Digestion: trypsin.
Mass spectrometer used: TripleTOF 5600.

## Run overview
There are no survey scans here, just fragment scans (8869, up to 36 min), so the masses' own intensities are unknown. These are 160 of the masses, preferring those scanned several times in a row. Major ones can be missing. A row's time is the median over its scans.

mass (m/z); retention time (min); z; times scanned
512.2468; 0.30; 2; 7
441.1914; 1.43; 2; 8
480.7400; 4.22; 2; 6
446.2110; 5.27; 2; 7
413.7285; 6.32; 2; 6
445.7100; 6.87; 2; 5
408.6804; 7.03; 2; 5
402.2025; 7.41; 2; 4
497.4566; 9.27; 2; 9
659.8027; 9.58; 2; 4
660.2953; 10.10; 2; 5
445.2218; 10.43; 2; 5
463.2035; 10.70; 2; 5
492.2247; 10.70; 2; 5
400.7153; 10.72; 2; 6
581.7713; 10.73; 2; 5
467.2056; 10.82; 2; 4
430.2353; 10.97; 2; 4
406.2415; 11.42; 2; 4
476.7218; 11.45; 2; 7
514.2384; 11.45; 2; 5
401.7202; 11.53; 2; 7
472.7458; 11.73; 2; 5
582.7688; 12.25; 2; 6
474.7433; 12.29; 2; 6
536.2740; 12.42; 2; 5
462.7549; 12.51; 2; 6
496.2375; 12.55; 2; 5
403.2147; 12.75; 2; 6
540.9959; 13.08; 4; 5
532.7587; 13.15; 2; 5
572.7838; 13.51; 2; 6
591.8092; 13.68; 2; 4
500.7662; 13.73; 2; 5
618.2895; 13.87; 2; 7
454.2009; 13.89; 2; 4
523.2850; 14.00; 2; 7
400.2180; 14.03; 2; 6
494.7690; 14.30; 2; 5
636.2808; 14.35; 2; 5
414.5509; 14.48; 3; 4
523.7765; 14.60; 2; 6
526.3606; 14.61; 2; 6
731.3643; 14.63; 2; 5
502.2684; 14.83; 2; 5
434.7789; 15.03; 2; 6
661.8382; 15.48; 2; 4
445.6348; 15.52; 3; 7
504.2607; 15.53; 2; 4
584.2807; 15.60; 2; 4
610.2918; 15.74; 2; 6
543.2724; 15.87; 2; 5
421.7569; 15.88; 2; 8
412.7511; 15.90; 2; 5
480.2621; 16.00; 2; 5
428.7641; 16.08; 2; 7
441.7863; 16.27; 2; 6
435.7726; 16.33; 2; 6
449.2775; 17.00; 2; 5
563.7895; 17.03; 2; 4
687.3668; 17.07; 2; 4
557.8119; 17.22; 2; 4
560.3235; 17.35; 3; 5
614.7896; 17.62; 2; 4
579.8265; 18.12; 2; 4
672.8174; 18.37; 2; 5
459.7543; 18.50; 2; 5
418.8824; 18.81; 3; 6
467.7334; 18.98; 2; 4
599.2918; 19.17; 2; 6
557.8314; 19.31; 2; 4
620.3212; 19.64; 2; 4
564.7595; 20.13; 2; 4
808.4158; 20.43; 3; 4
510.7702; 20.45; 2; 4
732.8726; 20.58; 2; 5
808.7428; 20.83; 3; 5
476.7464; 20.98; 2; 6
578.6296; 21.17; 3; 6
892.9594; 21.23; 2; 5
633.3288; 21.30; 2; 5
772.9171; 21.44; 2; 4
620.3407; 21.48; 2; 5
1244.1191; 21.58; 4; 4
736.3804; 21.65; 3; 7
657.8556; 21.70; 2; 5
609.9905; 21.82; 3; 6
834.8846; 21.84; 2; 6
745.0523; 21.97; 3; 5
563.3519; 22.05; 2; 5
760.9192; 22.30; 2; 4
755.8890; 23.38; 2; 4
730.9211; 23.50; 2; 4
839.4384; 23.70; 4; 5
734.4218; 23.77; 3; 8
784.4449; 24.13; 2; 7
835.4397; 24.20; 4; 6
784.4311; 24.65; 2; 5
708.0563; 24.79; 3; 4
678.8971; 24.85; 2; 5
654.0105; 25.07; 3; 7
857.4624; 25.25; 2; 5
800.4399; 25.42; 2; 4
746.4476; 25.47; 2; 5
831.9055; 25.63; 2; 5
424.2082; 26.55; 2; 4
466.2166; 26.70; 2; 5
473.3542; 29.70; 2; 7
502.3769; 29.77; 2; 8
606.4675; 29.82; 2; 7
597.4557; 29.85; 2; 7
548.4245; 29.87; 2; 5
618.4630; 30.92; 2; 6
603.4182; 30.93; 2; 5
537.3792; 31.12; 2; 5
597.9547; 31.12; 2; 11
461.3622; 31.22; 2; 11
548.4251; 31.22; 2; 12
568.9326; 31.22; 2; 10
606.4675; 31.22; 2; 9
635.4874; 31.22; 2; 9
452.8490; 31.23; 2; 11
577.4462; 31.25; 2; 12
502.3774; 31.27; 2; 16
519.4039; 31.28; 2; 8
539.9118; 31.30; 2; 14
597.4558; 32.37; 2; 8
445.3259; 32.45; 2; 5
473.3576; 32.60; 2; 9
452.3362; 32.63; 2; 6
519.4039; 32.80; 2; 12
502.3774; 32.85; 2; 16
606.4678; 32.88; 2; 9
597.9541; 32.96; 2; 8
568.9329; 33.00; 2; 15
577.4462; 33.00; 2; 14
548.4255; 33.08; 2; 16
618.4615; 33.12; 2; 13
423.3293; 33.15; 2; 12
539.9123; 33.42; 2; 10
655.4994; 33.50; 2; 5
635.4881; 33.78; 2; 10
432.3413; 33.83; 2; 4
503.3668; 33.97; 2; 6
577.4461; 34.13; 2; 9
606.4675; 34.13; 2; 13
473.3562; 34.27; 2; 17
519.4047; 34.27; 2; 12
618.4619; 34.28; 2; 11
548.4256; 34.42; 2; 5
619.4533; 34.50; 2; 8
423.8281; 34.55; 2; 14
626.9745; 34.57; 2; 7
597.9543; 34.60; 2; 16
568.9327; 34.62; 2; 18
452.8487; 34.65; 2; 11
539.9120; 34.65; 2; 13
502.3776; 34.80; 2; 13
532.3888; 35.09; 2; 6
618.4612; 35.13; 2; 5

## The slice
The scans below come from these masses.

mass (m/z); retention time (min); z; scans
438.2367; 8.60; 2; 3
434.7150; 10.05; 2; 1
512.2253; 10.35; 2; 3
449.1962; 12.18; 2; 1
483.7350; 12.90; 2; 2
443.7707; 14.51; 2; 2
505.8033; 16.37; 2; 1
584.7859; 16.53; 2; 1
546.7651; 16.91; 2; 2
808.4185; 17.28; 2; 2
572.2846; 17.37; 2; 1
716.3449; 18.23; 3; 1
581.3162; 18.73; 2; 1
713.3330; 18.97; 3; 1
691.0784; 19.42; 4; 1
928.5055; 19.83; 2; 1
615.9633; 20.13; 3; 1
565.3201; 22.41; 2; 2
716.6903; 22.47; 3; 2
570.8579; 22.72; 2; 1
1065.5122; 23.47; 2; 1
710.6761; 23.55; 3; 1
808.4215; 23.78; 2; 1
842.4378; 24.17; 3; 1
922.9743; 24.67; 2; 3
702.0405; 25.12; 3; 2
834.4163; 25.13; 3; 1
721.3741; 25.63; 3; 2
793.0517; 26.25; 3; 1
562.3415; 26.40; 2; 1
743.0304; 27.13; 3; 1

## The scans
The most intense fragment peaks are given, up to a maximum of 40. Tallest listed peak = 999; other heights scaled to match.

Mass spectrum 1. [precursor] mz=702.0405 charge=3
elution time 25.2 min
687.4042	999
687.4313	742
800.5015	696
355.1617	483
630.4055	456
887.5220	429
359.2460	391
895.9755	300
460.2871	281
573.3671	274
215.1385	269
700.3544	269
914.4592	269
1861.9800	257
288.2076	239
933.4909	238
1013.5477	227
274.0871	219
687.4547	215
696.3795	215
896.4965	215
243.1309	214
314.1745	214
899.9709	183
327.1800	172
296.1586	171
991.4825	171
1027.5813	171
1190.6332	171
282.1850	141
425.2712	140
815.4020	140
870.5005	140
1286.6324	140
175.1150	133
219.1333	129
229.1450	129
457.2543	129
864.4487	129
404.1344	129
Peak assignments:
- 288.21: y2
- 359.25: y3
- 460.29: y4
- 573.37: y5
- 630.41: y6
- 687.40: y7
- 800.50: y8
- 887.52: y9
- 1190.63: y12
- 895.98: y18++
- 1861.98: y19
- 243.13: b2
- 314.17: b3
- 815.40: b8
- 914.46: b9
- 1013.55: b10
- 870.50: y9-NH3
- 1027.58: y11-CH4SO
- 296.16: b3-H2O
- 1286.63: b13-H2O
- 215.14: a2
- 696.38: precursor-NH3+++
- 355.16: internal PGAE
Candidates, best first:
1. ELAPGAEFVVGM(ox)SLGGLTAIR	very high, 99%

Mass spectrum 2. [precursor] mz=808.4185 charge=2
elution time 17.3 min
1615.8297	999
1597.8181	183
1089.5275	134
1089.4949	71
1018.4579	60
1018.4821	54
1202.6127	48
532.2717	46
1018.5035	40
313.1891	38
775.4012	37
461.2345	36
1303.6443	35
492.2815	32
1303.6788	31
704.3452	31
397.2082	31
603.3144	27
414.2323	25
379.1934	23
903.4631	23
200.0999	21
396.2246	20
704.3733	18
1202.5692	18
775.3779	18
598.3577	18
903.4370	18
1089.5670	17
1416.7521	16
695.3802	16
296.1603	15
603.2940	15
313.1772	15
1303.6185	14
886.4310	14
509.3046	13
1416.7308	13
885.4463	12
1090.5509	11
Peak assignments:
- 461.23: y5
- 532.27: y6
- 603.31: y7
- 704.35: y8
- 775.40: y9
- 903.46: y10
- 1018.48: y11
- 1089.53: y12
- 1202.61: y13
- 1303.64: y14
- 1416.73: y15
- 200.10: b2
- 313.19: b3
- 414.23: b4
- 598.36: b6
- 379.19: y9-H2O++
- 885.45: y10-H2O
- 886.43: y10-NH3
- 296.16: b3-NH3
- 396.22: b4-H2O
- 397.21: b4-NH3
- 509.30: b5-H2O
- 695.38: b7-H2O
- 1615.83: precursor
Candidates, best first:
1. QALTLADQATAAGDAAK	very high, 99%

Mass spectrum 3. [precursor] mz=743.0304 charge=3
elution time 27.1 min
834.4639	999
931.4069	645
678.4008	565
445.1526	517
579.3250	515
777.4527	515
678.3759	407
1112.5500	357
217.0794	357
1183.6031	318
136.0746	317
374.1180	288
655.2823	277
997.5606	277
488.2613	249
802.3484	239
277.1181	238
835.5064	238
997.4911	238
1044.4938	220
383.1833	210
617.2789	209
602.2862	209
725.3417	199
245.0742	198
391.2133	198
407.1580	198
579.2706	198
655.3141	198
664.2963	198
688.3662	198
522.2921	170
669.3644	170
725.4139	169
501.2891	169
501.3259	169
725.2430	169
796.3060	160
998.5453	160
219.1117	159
Peak assignments:
- 522.29: y4
- 579.33: y5
- 678.38: y6
- 777.45: y7
- 834.46: y8
- 1112.55: y10
- 1183.60: y11
- 245.07: b2
- 374.12: b3
- 445.15: b4
- 655.28: b6
- 802.35: b7
- 931.41: b8
- 1044.49: b9
- 217.08: a2
- 277.12: internal FE
- 136.07: imm. Y
Candidates, best first:
1. DEEAPIFEIADYGVVGDLFK	very high, 99%

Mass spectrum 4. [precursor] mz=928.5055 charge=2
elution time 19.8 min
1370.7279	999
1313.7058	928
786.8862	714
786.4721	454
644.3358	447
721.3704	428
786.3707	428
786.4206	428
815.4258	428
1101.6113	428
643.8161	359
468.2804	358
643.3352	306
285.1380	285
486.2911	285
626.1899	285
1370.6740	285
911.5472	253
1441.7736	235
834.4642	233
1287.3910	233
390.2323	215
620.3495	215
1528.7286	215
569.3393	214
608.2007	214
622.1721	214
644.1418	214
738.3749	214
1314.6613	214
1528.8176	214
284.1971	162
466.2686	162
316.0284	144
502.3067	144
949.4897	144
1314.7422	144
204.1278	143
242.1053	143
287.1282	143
Peak assignments:
- 390.23: y4
- 721.37: y7
- 834.46: y8
- 1101.61: y11
- 1313.71: y13
- 1370.73: y14
- 1441.77: y15
- 1528.82: y16
- 815.43: y17++
- 486.29: b5
- 468.28: b5-H2O
- 284.20: internal VAI
Candidates, best first:
1. IITSAGPDPVAITTESVGK	high, 90%

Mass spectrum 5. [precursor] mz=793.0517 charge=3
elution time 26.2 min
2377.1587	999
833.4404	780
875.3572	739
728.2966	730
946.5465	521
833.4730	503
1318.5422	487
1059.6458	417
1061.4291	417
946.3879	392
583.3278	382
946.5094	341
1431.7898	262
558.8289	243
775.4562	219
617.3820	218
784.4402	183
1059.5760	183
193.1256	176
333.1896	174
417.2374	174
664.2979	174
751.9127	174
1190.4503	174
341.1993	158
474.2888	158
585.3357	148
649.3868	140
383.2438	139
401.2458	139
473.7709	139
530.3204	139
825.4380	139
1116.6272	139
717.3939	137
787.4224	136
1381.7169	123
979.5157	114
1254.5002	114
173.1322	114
Peak assignments:
- 728.30: y6
- 875.36: y7
- 946.39: y8
- 1061.43: y9
- 1190.45: y10
- 1318.54: y12
- 617.38: b5
- 833.44: b7
- 417.24: b7++
- 946.55: b8
- 473.77: b8++
- 1059.65: b9
- 530.32: b9++
- 1116.63: b10
- 558.83: b10++
- 751.91: b14++
- 825.44: b15++
- 664.30: y6-CH4SO
- 193.13: b3-H2O++
- 585.34: b11-H2O++
- 2377.16: precursor
Candidates, best first:
1. RFVTLTDILGAEDAFGDM(ox)DFK	very high, 99%

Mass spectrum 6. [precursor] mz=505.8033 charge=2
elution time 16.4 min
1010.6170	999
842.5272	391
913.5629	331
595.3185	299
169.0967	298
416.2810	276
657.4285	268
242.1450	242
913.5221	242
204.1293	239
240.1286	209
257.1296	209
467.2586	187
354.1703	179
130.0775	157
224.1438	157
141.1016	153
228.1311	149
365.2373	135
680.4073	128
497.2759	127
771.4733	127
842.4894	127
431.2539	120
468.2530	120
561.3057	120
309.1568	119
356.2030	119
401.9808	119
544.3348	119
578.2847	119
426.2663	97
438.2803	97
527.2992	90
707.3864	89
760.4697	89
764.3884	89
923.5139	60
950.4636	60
Peak assignments:
- 416.28: y4
- 544.33: y5
- 657.43: y6
- 771.47: y7
- 913.56: y9
- 169.10: b2
- 354.17: b4
- 467.26: b5
- 595.32: b6
- 578.28: b6-NH3
- 141.10: a2
Candidates, best first:
1. PAANLQLVGK	very high, 99%

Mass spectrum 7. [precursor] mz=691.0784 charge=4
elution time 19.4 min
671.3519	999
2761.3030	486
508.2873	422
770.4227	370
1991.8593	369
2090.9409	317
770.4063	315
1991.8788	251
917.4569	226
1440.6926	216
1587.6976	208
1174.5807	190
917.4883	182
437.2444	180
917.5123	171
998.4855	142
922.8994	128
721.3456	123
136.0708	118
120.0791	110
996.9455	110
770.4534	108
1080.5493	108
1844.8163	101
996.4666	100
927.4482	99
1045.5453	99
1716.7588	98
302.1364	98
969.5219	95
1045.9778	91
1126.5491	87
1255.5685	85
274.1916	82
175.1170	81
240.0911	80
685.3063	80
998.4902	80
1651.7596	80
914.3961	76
Peak assignments:
- 175.12: y1
- 274.19: y2
- 437.24: y3
- 671.35: y5
- 770.42: y6
- 917.49: y7
- 1045.55: y8
- 1174.58: y9
- 508.29: b4
- 927.45: b9
- 998.49: b10
- 1126.55: b11
- 1255.57: b12
- 1440.69: b14
- 1587.70: b15
- 1716.76: b16
- 1844.82: b17
- 922.90: b17++
- 1991.88: b18
- 2090.94: b19
- 1045.98: b19++
- 914.40: b17-NH3++
- 2761.30: precursor
- 120.08: imm. F
Candidates, best first:
1. KELHSSGSTAQENAM(ox)EQFVYAYVR	very high, 99%

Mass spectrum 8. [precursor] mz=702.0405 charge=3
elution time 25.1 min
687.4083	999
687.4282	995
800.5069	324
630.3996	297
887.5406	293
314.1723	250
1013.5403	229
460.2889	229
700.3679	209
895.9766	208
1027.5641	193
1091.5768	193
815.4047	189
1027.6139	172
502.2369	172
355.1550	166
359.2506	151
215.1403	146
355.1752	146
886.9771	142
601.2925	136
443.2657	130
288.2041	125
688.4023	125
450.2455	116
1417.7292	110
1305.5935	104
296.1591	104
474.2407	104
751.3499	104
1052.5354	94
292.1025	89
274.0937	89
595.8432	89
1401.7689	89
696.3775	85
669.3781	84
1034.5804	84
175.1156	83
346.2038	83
Same precursor as scan 1 and at about the same time. Recurring here: that scan's y2, y3, y4, y6, y7, y8, y9 and y18++.
Peak assignments:
- 175.12: y1
- 288.20: y2
- 359.25: y3
- 460.29: y4
- 630.40: y6
- 687.41: y7
- 800.51: y8
- 887.54: y9
- 1034.58: y10
- 1091.58: y11
- 595.84: y12++
- 895.98: y18++
- 314.17: b3
- 815.40: b8
- 1013.54: b10
- 1417.73: b14
- 443.27: y4-NH3
- 886.98: y18-H2O++
- 296.16: b3-H2O
- 450.25: b5-H2O
- 1052.54: b11-H2O
- 215.14: a2
- 696.38: precursor-NH3+++
- 502.24: internal PGAEF
Candidates, best first:
1. ELAPGAEFVVGM(ox)SLGGLTAIR	very high, 99%

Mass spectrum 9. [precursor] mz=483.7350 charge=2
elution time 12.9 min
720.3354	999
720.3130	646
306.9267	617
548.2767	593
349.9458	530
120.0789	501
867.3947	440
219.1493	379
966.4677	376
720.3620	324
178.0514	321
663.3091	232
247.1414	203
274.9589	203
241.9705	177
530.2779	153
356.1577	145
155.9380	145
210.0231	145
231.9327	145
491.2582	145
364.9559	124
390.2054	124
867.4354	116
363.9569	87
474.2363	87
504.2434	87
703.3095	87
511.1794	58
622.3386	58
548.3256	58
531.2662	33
Peak assignments:
- 390.21: y3
- 491.26: y4
- 548.28: y5
- 663.31: y6
- 720.34: y7
- 867.39: y8
- 247.14: b2
- 474.24: y4-NH3
- 530.28: y5-H2O
- 703.31: y7-NH3
- 219.15: a2
- 966.47: precursor
- 120.08: imm. F
Candidates, best first:
1. VFGDGTNTR	very high, 99%

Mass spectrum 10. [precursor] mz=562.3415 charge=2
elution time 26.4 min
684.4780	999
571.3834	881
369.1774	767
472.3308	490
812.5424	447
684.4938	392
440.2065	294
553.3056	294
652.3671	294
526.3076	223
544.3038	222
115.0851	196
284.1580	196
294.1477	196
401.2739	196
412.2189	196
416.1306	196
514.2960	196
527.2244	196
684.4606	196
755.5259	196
Peak assignments:
- 472.33: y4
- 571.38: y5
- 684.48: y6
- 755.53: y7
- 812.54: y8
- 369.18: b4
- 440.21: b5
- 553.31: b6
- 652.37: b7
- 294.15: b3-H2O
- 284.16: a3
- 412.22: a5
Candidates, best first:
1. (pyro)-QTVGALVAIIR	high, 90%

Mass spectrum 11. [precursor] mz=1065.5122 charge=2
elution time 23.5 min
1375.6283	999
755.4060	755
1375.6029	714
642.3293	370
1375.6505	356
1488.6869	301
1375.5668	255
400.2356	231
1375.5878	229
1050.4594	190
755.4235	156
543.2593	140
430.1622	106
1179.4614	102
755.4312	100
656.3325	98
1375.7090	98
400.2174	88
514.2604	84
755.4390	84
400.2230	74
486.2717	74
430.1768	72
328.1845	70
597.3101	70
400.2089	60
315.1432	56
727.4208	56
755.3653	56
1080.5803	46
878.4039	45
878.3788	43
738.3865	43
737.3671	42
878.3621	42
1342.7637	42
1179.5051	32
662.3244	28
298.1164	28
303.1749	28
Peak assignments:
- 303.17: y2
- 400.24: y3
- 662.32: y5
- 878.40: y7
- 1050.46: y9
- 1179.51: y10
- 1375.60: y12
- 1488.69: y13
- 328.18: b3
- 514.26: b4
- 642.33: b5
- 755.41: b6
- 1080.58: b9
- 738.39: b6-NH3
- 486.27: a4
- 315.14: internal WQ
- 543.26: internal DWQI
Candidates, best first:
1. LVDWQIPVEGDSEFDPQR	very high, 99%

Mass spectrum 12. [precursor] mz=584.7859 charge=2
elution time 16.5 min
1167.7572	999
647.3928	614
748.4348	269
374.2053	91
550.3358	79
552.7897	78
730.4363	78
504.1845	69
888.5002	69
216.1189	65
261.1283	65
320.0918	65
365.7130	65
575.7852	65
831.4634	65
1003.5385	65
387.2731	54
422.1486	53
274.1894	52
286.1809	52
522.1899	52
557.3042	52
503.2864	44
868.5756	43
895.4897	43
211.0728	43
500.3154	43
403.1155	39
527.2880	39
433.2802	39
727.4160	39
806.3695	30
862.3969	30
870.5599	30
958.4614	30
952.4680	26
Peak assignments:
- 274.19: y2
- 387.27: y3
- 550.34: y4
- 647.39: y5
- 522.19: b5
- 504.18: b5-H2O
- 575.79: precursor-H2O++
Candidates, best first:
1. FDSGDPYLVR	moderate, 75%
2. anything else	very low, 25%

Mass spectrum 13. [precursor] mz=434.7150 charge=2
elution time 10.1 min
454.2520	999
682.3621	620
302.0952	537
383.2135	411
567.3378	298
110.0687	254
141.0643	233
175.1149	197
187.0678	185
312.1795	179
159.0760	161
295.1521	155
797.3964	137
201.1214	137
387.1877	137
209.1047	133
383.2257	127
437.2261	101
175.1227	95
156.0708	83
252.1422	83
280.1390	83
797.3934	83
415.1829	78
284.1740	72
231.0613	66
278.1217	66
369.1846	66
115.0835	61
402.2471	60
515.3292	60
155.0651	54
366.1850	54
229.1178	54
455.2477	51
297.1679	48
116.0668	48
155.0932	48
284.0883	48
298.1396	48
Peak assignments:
- 312.18: y2
- 383.21: y3
- 454.25: y4
- 567.34: y5
- 284.17: y5++
- 682.36: y6
- 797.39: y7
- 187.07: b2
- 302.10: b3
- 415.18: b4
- 295.15: y2-NH3
- 366.19: y3-NH3
- 437.23: y4-NH3
- 284.09: b3-H2O
- 159.08: a2
- 387.19: a4
- 201.12: internal DL-CO
- 209.10: internal AH
- 229.12: internal DL
- 231.06: internal DD
- 280.14: internal AAH
- 110.07: imm. H
Candidates, best first:
1. ADDLAAHR	very high, 99%

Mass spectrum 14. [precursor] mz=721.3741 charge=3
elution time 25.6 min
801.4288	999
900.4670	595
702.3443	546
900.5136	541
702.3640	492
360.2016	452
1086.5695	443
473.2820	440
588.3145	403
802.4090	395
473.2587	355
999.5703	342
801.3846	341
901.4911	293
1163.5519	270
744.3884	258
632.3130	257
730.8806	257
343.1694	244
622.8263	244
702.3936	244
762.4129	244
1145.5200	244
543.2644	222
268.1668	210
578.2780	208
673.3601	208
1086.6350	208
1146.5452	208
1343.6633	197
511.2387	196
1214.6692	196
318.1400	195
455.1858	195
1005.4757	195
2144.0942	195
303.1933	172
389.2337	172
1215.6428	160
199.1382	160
Peak assignments:
- 360.20: y4
- 473.28: y5
- 588.31: y6
- 702.34: y7
- 801.43: y8
- 999.57: y10
- 1086.57: y11
- 1214.67: y13
- 578.28: b5
- 762.41: b7
- 1005.48: b10
- 1163.55: b12
- 343.17: y4-NH3
- 673.36: b6-H2O
- 744.39: b7-H2O
- 1343.66: b14-H2O
Candidates, best first:
1. EYALTLAGEGASVVVNDLGGAR	very high, 99%

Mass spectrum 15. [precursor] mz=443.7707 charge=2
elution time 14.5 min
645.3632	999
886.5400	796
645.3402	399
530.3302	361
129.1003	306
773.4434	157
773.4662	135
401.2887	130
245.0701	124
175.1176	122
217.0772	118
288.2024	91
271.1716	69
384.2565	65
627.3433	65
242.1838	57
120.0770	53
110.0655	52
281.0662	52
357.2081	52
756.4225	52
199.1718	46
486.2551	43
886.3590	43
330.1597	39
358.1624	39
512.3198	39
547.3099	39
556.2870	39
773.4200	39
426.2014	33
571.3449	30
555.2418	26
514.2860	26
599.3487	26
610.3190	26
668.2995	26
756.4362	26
Peak assignments:
- 175.12: y1
- 288.20: y2
- 401.29: y3
- 530.33: y4
- 645.36: y5
- 773.44: y6
- 242.18: b2
- 357.21: b3
- 486.26: b4
- 599.35: b5
- 271.17: y2-NH3
- 384.26: y3-NH3
- 512.32: y4-H2O
- 627.34: y5-H2O
- 756.42: y6-NH3
- 571.34: a5
- 886.54: precursor
- 358.16: internal DEL
Candidates, best first:
1. LKDELLR	very high, 99%

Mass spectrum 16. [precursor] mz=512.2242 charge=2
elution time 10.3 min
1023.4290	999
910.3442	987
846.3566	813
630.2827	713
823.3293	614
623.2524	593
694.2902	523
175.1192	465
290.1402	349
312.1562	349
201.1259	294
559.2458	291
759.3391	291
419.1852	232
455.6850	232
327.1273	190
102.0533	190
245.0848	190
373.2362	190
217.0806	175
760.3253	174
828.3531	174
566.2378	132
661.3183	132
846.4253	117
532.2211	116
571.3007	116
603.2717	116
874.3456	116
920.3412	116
Peak assignments:
- 175.12: y1
- 290.14: y2
- 419.19: y3
- 566.24: y4
- 623.25: y5
- 694.29: y6
- 823.33: y7
- 910.34: y8
- 455.69: y8++
- 201.13: b2
- 559.25: y5-CH4SO
- 630.28: y6-CH4SO
- 312.16: b3-H2O
Candidates, best first:
1. ISEAGM(ox)EDR	very high, 99%

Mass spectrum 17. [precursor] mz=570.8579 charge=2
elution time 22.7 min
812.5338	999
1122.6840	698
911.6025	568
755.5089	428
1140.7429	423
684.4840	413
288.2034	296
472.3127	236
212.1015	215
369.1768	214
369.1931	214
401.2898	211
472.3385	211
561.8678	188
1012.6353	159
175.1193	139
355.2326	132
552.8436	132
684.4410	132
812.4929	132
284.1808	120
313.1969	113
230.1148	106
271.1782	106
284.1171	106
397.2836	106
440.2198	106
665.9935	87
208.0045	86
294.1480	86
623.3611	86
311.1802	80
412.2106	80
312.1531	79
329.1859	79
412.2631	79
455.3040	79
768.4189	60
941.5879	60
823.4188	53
Against scan 10, this peptide measures about 17.03 Da heavier. Recurring here: scan 10's y6, y7 and y8.
Peak assignments:
- 175.12: y1
- 288.20: y2
- 401.29: y3
- 684.48: y6
- 755.51: y7
- 812.53: y8
- 911.60: y9
- 1012.64: y10
- 230.11: b2
- 329.19: b3
- 271.18: y2-NH3
- 455.30: y4-NH3
- 212.10: b2-H2O
- 312.15: b3-NH3
- 369.18: b4-NH3
- 440.22: b5-NH3
- 355.23: internal ALVA
- 397.28: internal LVAI
Candidates, best first:
1. QTVGALVAIIR	very high, 99%

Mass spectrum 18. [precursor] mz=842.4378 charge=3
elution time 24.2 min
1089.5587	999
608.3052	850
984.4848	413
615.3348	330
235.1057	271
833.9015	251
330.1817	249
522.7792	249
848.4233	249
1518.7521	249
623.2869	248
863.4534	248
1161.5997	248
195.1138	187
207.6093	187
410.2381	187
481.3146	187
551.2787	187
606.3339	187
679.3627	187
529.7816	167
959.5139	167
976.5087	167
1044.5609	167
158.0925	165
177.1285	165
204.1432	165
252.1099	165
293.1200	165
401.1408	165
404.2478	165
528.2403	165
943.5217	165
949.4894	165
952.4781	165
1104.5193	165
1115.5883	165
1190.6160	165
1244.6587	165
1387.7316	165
Peak assignments:
- 404.25: y4
- 551.28: y5
- 608.31: y6
- 863.45: y9
- 984.48: y20++
- 1089.56: y22++
- 235.11: b2
- 943.52: b9
- 959.51: b19++
- 1161.60: b23++
- 330.18: b3-H2O
- 410.24: internal PLAQ
Candidates, best first:
1. FSIPLAQVSPHDVAEAAIAGM(ox)LSGK	high, 90%

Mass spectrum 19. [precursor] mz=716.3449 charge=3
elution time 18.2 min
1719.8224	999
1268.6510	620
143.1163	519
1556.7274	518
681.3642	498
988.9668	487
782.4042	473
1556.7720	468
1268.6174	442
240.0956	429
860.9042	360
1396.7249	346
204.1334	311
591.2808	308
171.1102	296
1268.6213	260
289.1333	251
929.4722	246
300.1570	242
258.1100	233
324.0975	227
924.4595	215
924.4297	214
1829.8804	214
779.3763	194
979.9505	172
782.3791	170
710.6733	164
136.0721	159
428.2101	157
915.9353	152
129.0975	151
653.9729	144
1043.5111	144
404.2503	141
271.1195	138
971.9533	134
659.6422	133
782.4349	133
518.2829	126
Peak assignments:
- 204.13: y2
- 404.25: y4
- 681.36: y6
- 782.40: y7
- 929.47: y8
- 1043.51: y9
- 1268.62: y12
- 1396.72: y13
- 1556.77: y14
- 1719.82: y15
- 924.43: y16++
- 988.97: y17++
- 659.64: y17+++
- 171.11: b2
- 300.16: b3
- 428.21: b4
- 591.28: b5
- 1829.88: y16-H2O
- 915.94: y16-NH3++
- 979.95: y17-H2O++
- 143.12: a2
- 710.67: precursor-NH3+++
- 240.10: internal EQ-H2O
- 258.11: internal EQ
- 289.13: internal C(cam)K
Candidates, best first:
1. GIEQYC(cam)KPGANFTYNSIGK	very high, 99%

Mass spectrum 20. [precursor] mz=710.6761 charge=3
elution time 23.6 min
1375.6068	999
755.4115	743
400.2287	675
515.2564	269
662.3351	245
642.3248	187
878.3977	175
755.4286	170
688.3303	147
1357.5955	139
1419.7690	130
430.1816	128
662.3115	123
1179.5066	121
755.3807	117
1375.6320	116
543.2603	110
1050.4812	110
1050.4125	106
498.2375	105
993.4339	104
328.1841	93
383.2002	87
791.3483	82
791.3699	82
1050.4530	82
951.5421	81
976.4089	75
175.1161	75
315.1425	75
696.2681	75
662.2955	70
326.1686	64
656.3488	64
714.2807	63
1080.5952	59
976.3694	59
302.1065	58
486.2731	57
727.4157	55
The same neutral mass as scan 11, in a different charge state and at about the same time. The peaks in common include that scan's b5, b6, y3, y5, y7, y9, y10 and y12.
Peak assignments:
- 175.12: y1
- 400.23: y3
- 515.26: y4
- 662.34: y5
- 791.37: y6
- 878.40: y7
- 993.43: y8
- 1050.45: y9
- 1179.51: y10
- 1375.61: y12
- 328.18: b3
- 642.32: b5
- 755.41: b6
- 951.54: b8
- 383.20: y3-NH3
- 498.24: y4-NH3
- 976.41: y8-NH3
- 1357.60: y12-H2O
- 727.42: a6
- 326.17: internal PVE
- 543.26: internal DWQI
Candidates, best first:
1. LVDWQIPVEGDSEFDPQR	very high, 99%

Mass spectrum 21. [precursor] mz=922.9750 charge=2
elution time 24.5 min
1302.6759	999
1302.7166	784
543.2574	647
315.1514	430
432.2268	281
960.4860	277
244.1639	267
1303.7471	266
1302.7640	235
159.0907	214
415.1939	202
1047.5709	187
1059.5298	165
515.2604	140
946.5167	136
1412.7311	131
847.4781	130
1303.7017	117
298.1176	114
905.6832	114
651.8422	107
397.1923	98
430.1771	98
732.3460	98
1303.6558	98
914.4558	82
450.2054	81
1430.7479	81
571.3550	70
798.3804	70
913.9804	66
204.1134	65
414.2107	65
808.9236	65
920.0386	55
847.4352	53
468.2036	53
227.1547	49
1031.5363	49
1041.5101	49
Peak assignments:
- 244.16: y2
- 571.36: y5
- 946.52: y8
- 1047.57: y9
- 1302.68: y12
- 651.84: y12++
- 1430.75: y13
- 808.92: y14++
- 415.19: b3
- 543.26: b4
- 798.38: b7
- 1412.73: y13-H2O
- 397.19: b3-H2O
- 515.26: a4
- 913.98: precursor-H2O++
- 914.46: precursor-NH3++
- 159.09: imm. W
Candidates, best first:
1. LDWQPGTTVFEIDVPK	high, 90%

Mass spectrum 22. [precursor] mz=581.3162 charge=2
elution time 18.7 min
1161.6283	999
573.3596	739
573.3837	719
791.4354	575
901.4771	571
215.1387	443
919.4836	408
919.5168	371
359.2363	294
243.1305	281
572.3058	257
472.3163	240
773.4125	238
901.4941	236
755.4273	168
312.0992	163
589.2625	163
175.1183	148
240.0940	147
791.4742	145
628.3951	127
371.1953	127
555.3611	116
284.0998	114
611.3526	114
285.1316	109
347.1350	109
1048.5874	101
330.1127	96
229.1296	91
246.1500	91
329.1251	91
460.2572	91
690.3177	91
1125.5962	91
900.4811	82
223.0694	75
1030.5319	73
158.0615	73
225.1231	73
Peak assignments:
- 175.12: y1
- 246.15: y2
- 359.24: y3
- 472.32: y4
- 573.36: y5
- 791.44: y6
- 919.48: y7
- 460.26: y7++
- 243.13: b2
- 371.20: b3
- 589.26: b4
- 690.32: b5
- 229.13: y2-NH3
- 555.36: y5-H2O
- 773.41: y6-H2O
- 901.49: y7-H2O
- 1030.53: y8-H2O
- 225.12: b2-H2O
- 215.14: a2
- 572.31: precursor-H2O++
- 347.14: internal QW(diox)
Candidates, best first:
1. LEQW(diox)TLLAR	high, 90%

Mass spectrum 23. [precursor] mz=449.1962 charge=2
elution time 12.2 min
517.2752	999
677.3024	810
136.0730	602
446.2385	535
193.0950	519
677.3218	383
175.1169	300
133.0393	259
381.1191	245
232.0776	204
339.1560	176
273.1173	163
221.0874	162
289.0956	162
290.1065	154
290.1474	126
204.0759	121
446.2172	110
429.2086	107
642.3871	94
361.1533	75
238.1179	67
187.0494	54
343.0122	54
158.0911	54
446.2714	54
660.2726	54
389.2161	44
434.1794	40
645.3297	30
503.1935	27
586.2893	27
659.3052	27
Peak assignments:
- 175.12: y1
- 290.15: y2
- 389.22: y3
- 446.24: y4
- 517.28: y5
- 677.30: y6
- 339.16: y6++
- 381.12: b3
- 158.09: y1-NH3
- 273.12: y2-NH3
- 429.21: y4-NH3
- 659.31: y6-H2O
- 660.27: y6-NH3
- 193.10: a2
- 232.08: internal C(cam)A
- 289.10: internal C(cam)AG
- 136.07: imm. Y
Candidates, best first:
1. GYC(cam)AGVDR	very high, 99%

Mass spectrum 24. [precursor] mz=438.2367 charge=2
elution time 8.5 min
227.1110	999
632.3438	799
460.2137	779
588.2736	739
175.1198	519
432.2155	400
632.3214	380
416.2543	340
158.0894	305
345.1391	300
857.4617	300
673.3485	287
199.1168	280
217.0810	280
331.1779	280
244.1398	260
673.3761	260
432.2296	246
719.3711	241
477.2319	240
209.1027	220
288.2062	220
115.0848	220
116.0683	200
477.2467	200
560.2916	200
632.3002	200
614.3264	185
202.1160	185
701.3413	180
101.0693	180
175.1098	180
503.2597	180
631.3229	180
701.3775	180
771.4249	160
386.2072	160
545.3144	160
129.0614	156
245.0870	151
Peak assignments:
- 175.12: y1
- 288.21: y2
- 416.25: y3
- 545.31: y4
- 632.34: y5
- 244.14: b2
- 331.18: b3
- 460.21: b4
- 588.27: b5
- 158.09: y1-NH3
- 614.33: y5-H2O
- 771.42: y6-NH3
- 386.21: y6-NH3++
- 227.11: b2-NH3
- 217.08: internal SE
- 345.14: internal SEQ
Candidates, best first:
1. SRSEQLR	high, 95%

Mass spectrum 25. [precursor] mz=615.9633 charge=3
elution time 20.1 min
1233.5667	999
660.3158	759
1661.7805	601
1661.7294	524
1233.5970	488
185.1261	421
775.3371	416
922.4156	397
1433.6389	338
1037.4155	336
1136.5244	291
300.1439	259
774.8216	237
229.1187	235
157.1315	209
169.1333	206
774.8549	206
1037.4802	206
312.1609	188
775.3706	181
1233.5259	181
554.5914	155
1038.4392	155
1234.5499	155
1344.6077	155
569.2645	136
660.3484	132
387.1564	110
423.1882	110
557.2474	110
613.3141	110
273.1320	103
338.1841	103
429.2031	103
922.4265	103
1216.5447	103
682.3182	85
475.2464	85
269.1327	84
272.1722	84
Peak assignments:
- 338.18: y2
- 475.25: y3
- 660.32: y5
- 775.34: y6
- 922.42: y7
- 1136.52: y9
- 1233.57: y10
- 1433.64: y12
- 1661.78: y14
- 554.59: y14+++
- 185.13: b2
- 613.31: b6
- 1216.54: y10-NH3
- 1344.61: y11-H2O
- 157.13: a2
- 229.12: internal LD
Candidates, best first:
1. ALLDAEPVDFDGQHYR	very high, 99%

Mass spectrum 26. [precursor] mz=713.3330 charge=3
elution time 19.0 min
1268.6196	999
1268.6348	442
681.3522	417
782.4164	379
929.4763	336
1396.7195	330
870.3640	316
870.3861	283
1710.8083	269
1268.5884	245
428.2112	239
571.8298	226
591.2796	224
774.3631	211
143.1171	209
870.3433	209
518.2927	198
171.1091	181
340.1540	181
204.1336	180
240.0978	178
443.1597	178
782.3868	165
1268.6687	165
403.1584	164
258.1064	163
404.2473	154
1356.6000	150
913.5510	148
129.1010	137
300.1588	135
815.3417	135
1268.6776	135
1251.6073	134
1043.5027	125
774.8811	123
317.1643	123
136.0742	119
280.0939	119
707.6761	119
Compared with scan 19, the neutral mass is about 9.04 Da lighter. Recurring here: scan 19's y2, y4, y6, y7, y8, y9, y12 and y13. Shifted by that mass: scan 19's y15 to 1710.81.
Peak assignments:
- 204.13: y2
- 404.25: y4
- 518.29: y5
- 681.35: y6
- 782.42: y7
- 929.48: y8
- 1043.50: y9
- 1268.62: y12
- 1396.72: y13
- 774.36: y14++
- 1710.81: y15
- 300.16: b3
- 428.21: b4
- 591.28: b5
- 870.36: b7
- 1356.60: b12
- 129.10: y1-H2O
- 1251.61: y12-NH3
- 143.12: a2
- 240.10: internal EQ-H2O
- 258.11: internal EQ
- 280.09: internal C(triox)K
- 443.16: internal YC(triox)K
- 136.07: imm. Y
Candidates, best first:
1. GIEQYC(triox)KPGANFTYNSIGK	moderate, 70%
2. anything else	very low, 30%

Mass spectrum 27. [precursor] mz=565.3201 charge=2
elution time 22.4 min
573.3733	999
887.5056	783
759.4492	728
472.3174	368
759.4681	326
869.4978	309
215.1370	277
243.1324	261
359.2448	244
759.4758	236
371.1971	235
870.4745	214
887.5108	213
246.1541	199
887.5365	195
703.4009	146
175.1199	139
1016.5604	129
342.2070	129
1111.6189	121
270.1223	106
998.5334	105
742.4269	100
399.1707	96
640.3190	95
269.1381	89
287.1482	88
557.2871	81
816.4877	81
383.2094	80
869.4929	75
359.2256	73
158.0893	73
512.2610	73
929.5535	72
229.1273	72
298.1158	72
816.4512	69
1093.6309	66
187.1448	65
Against scan 22, this peptide measures about 31.99 Da lighter. The peaks in common include scan 22's b2, b3, y1, y2, y3, y4 and y5. Moved by the same mass: that scan's y6 to 759.45, y7 to 887.51.
Peak assignments:
- 175.12: y1
- 246.15: y2
- 359.24: y3
- 472.32: y4
- 573.37: y5
- 759.45: y6
- 887.51: y7
- 1016.56: y8
- 243.13: b2
- 371.20: b3
- 158.09: y1-NH3
- 229.13: y2-NH3
- 342.21: y3-NH3
- 742.43: y6-NH3
- 869.50: y7-H2O
- 870.47: y7-NH3
- 998.53: y8-H2O
- 640.32: b5-H2O
- 215.14: a2
Candidates, best first:
1. LEQWTLLAR	very high, 99%

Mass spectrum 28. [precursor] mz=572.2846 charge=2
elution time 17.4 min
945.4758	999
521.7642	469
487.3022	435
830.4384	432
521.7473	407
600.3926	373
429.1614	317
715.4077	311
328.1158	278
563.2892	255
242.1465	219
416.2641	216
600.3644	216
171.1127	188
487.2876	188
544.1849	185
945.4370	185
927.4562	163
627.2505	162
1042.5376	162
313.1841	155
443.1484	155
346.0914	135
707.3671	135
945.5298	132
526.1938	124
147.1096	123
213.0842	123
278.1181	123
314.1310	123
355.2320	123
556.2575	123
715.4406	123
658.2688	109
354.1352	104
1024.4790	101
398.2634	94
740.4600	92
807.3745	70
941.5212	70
Peak assignments:
- 416.26: y3
- 487.30: y4
- 600.39: y5
- 715.41: y6
- 830.44: y7
- 945.48: y8
- 521.76: y9++
- 314.13: b3
- 429.16: b4
- 544.18: b5
- 927.46: y8-H2O
- 171.11: a2
- 563.29: precursor-H2O++
- 328.12: internal PDD
- 346.09: internal DDD
Candidates, best first:
1. TPDDDLAQLR	very high, 99%

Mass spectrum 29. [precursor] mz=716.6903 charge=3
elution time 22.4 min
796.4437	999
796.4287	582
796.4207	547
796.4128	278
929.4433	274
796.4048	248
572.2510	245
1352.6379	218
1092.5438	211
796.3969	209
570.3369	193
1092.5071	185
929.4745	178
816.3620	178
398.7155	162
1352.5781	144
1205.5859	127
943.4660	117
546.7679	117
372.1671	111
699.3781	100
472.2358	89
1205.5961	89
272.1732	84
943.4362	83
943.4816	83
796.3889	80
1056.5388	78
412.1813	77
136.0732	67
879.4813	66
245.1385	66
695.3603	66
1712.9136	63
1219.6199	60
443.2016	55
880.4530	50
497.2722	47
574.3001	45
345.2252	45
Peak assignments:
- 272.17: y2
- 570.34: y5
- 699.38: y6
- 796.43: y7
- 398.72: y7++
- 943.47: y8
- 472.24: y8++
- 1056.54: y9
- 1219.62: y10
- 372.17: b3
- 443.20: b4
- 572.25: b5
- 816.36: b7
- 929.44: b8
- 1092.51: b9
- 546.77: b9++
- 1205.60: b10
- 1352.64: b11
- 880.45: y15-NH3++
- 695.36: precursor-CH4SO+++
- 412.18: internal PEGQ
- 136.07: imm. Y
Candidates, best first:
1. AYHAEPFIYLM(ox)PEGQLPR	very high, 99%

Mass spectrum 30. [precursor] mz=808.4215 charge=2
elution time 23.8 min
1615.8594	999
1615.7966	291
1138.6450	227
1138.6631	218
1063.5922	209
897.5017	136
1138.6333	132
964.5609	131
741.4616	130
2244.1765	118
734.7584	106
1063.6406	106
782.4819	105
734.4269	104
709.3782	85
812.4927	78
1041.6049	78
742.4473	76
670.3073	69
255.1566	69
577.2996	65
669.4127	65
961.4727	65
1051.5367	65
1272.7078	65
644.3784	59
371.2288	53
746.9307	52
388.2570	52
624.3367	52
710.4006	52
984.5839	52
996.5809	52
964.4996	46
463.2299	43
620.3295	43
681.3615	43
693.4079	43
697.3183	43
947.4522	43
Peak assignments:
- 669.41: y6
- 782.48: y7
- 897.50: y8
- 996.58: y9
- 1272.71: y11
- 947.45: b8
Candidates, best first:
1. M(ox)PVFEVDLPVNIAR	high, 90%

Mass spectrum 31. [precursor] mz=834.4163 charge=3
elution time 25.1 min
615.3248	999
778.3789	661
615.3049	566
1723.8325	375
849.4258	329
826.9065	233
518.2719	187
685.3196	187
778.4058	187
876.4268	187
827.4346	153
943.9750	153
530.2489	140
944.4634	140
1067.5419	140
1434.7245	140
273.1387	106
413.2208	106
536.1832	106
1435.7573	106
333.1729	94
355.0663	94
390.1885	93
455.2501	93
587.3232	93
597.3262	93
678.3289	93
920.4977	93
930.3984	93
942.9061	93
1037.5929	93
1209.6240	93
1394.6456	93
Peak assignments:
- 518.27: y6
- 615.32: y7
- 778.38: y8
- 849.43: y9
- 1067.54: y11
- 1434.72: b14
Candidates, best first:
1. GLTTASFVQADITEFAAYPAGSAGR	low, 60%
2. anything else	low, 40%

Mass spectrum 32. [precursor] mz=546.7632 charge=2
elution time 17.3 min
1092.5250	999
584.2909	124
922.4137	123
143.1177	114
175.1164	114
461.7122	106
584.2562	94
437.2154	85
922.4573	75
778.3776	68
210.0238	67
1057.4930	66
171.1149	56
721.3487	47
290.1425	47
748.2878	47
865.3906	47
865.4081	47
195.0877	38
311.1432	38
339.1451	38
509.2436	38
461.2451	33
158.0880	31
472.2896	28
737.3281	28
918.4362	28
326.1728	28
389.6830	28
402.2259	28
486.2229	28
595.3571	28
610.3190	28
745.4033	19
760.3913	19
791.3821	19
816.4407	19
Peak assignments:
- 175.12: y1
- 290.14: y2
- 437.22: y3
- 584.29: y4
- 721.35: y5
- 778.38: y6
- 389.68: y6++
- 865.39: y7
- 922.41: y8
- 461.71: y8++
- 171.11: b2
- 509.24: b6
- 143.12: a2
- 1092.53: precursor
Candidates, best first:
1. GLGSGHFFDR	very high, 99%

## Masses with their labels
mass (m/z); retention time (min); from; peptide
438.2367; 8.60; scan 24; SRSEQLR
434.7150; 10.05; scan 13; ADDLAAHR
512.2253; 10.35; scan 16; ISEAGM(ox)EDR
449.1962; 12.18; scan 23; GYC(cam)AGVDR
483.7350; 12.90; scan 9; VFGDGTNTR
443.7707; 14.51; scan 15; LKDELLR
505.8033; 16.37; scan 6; PAANLQLVGK
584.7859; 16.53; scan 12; FDSGDPYLVR (uncertain)
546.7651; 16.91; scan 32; GLGSGHFFDR
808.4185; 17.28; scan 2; QALTLADQATAAGDAAK
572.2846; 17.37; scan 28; TPDDDLAQLR
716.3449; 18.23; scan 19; GIEQYC(cam)KPGANFTYNSIGK
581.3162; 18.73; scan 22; LEQW(diox)TLLAR
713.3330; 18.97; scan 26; GIEQYC(triox)KPGANFTYNSIGK (uncertain)
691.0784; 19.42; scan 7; KELHSSGSTAQENAM(ox)EQFVYAYVR
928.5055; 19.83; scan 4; IITSAGPDPVAITTESVGK
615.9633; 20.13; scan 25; ALLDAEPVDFDGQHYR
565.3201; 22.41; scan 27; LEQWTLLAR
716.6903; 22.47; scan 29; AYHAEPFIYLM(ox)PEGQLPR
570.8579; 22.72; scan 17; QTVGALVAIIR
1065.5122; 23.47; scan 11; LVDWQIPVEGDSEFDPQR
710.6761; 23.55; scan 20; LVDWQIPVEGDSEFDPQR
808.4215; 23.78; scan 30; M(ox)PVFEVDLPVNIAR
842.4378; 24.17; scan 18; FSIPLAQVSPHDVAEAAIAGM(ox)LSGK
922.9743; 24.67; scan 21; LDWQPGTTVFEIDVPK
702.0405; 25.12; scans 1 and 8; ELAPGAEFVVGM(ox)SLGGLTAIR
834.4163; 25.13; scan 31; GLTTASFVQADITEFAAYPAGSAGR (uncertain)
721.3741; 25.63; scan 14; EYALTLAGEGASVVVNDLGGAR
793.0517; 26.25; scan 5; RFVTLTDILGAEDAFGDM(ox)DFK
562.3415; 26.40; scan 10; (pyro)-QTVGALVAIIR
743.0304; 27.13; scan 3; DEEAPIFEIADYGVVGDLFK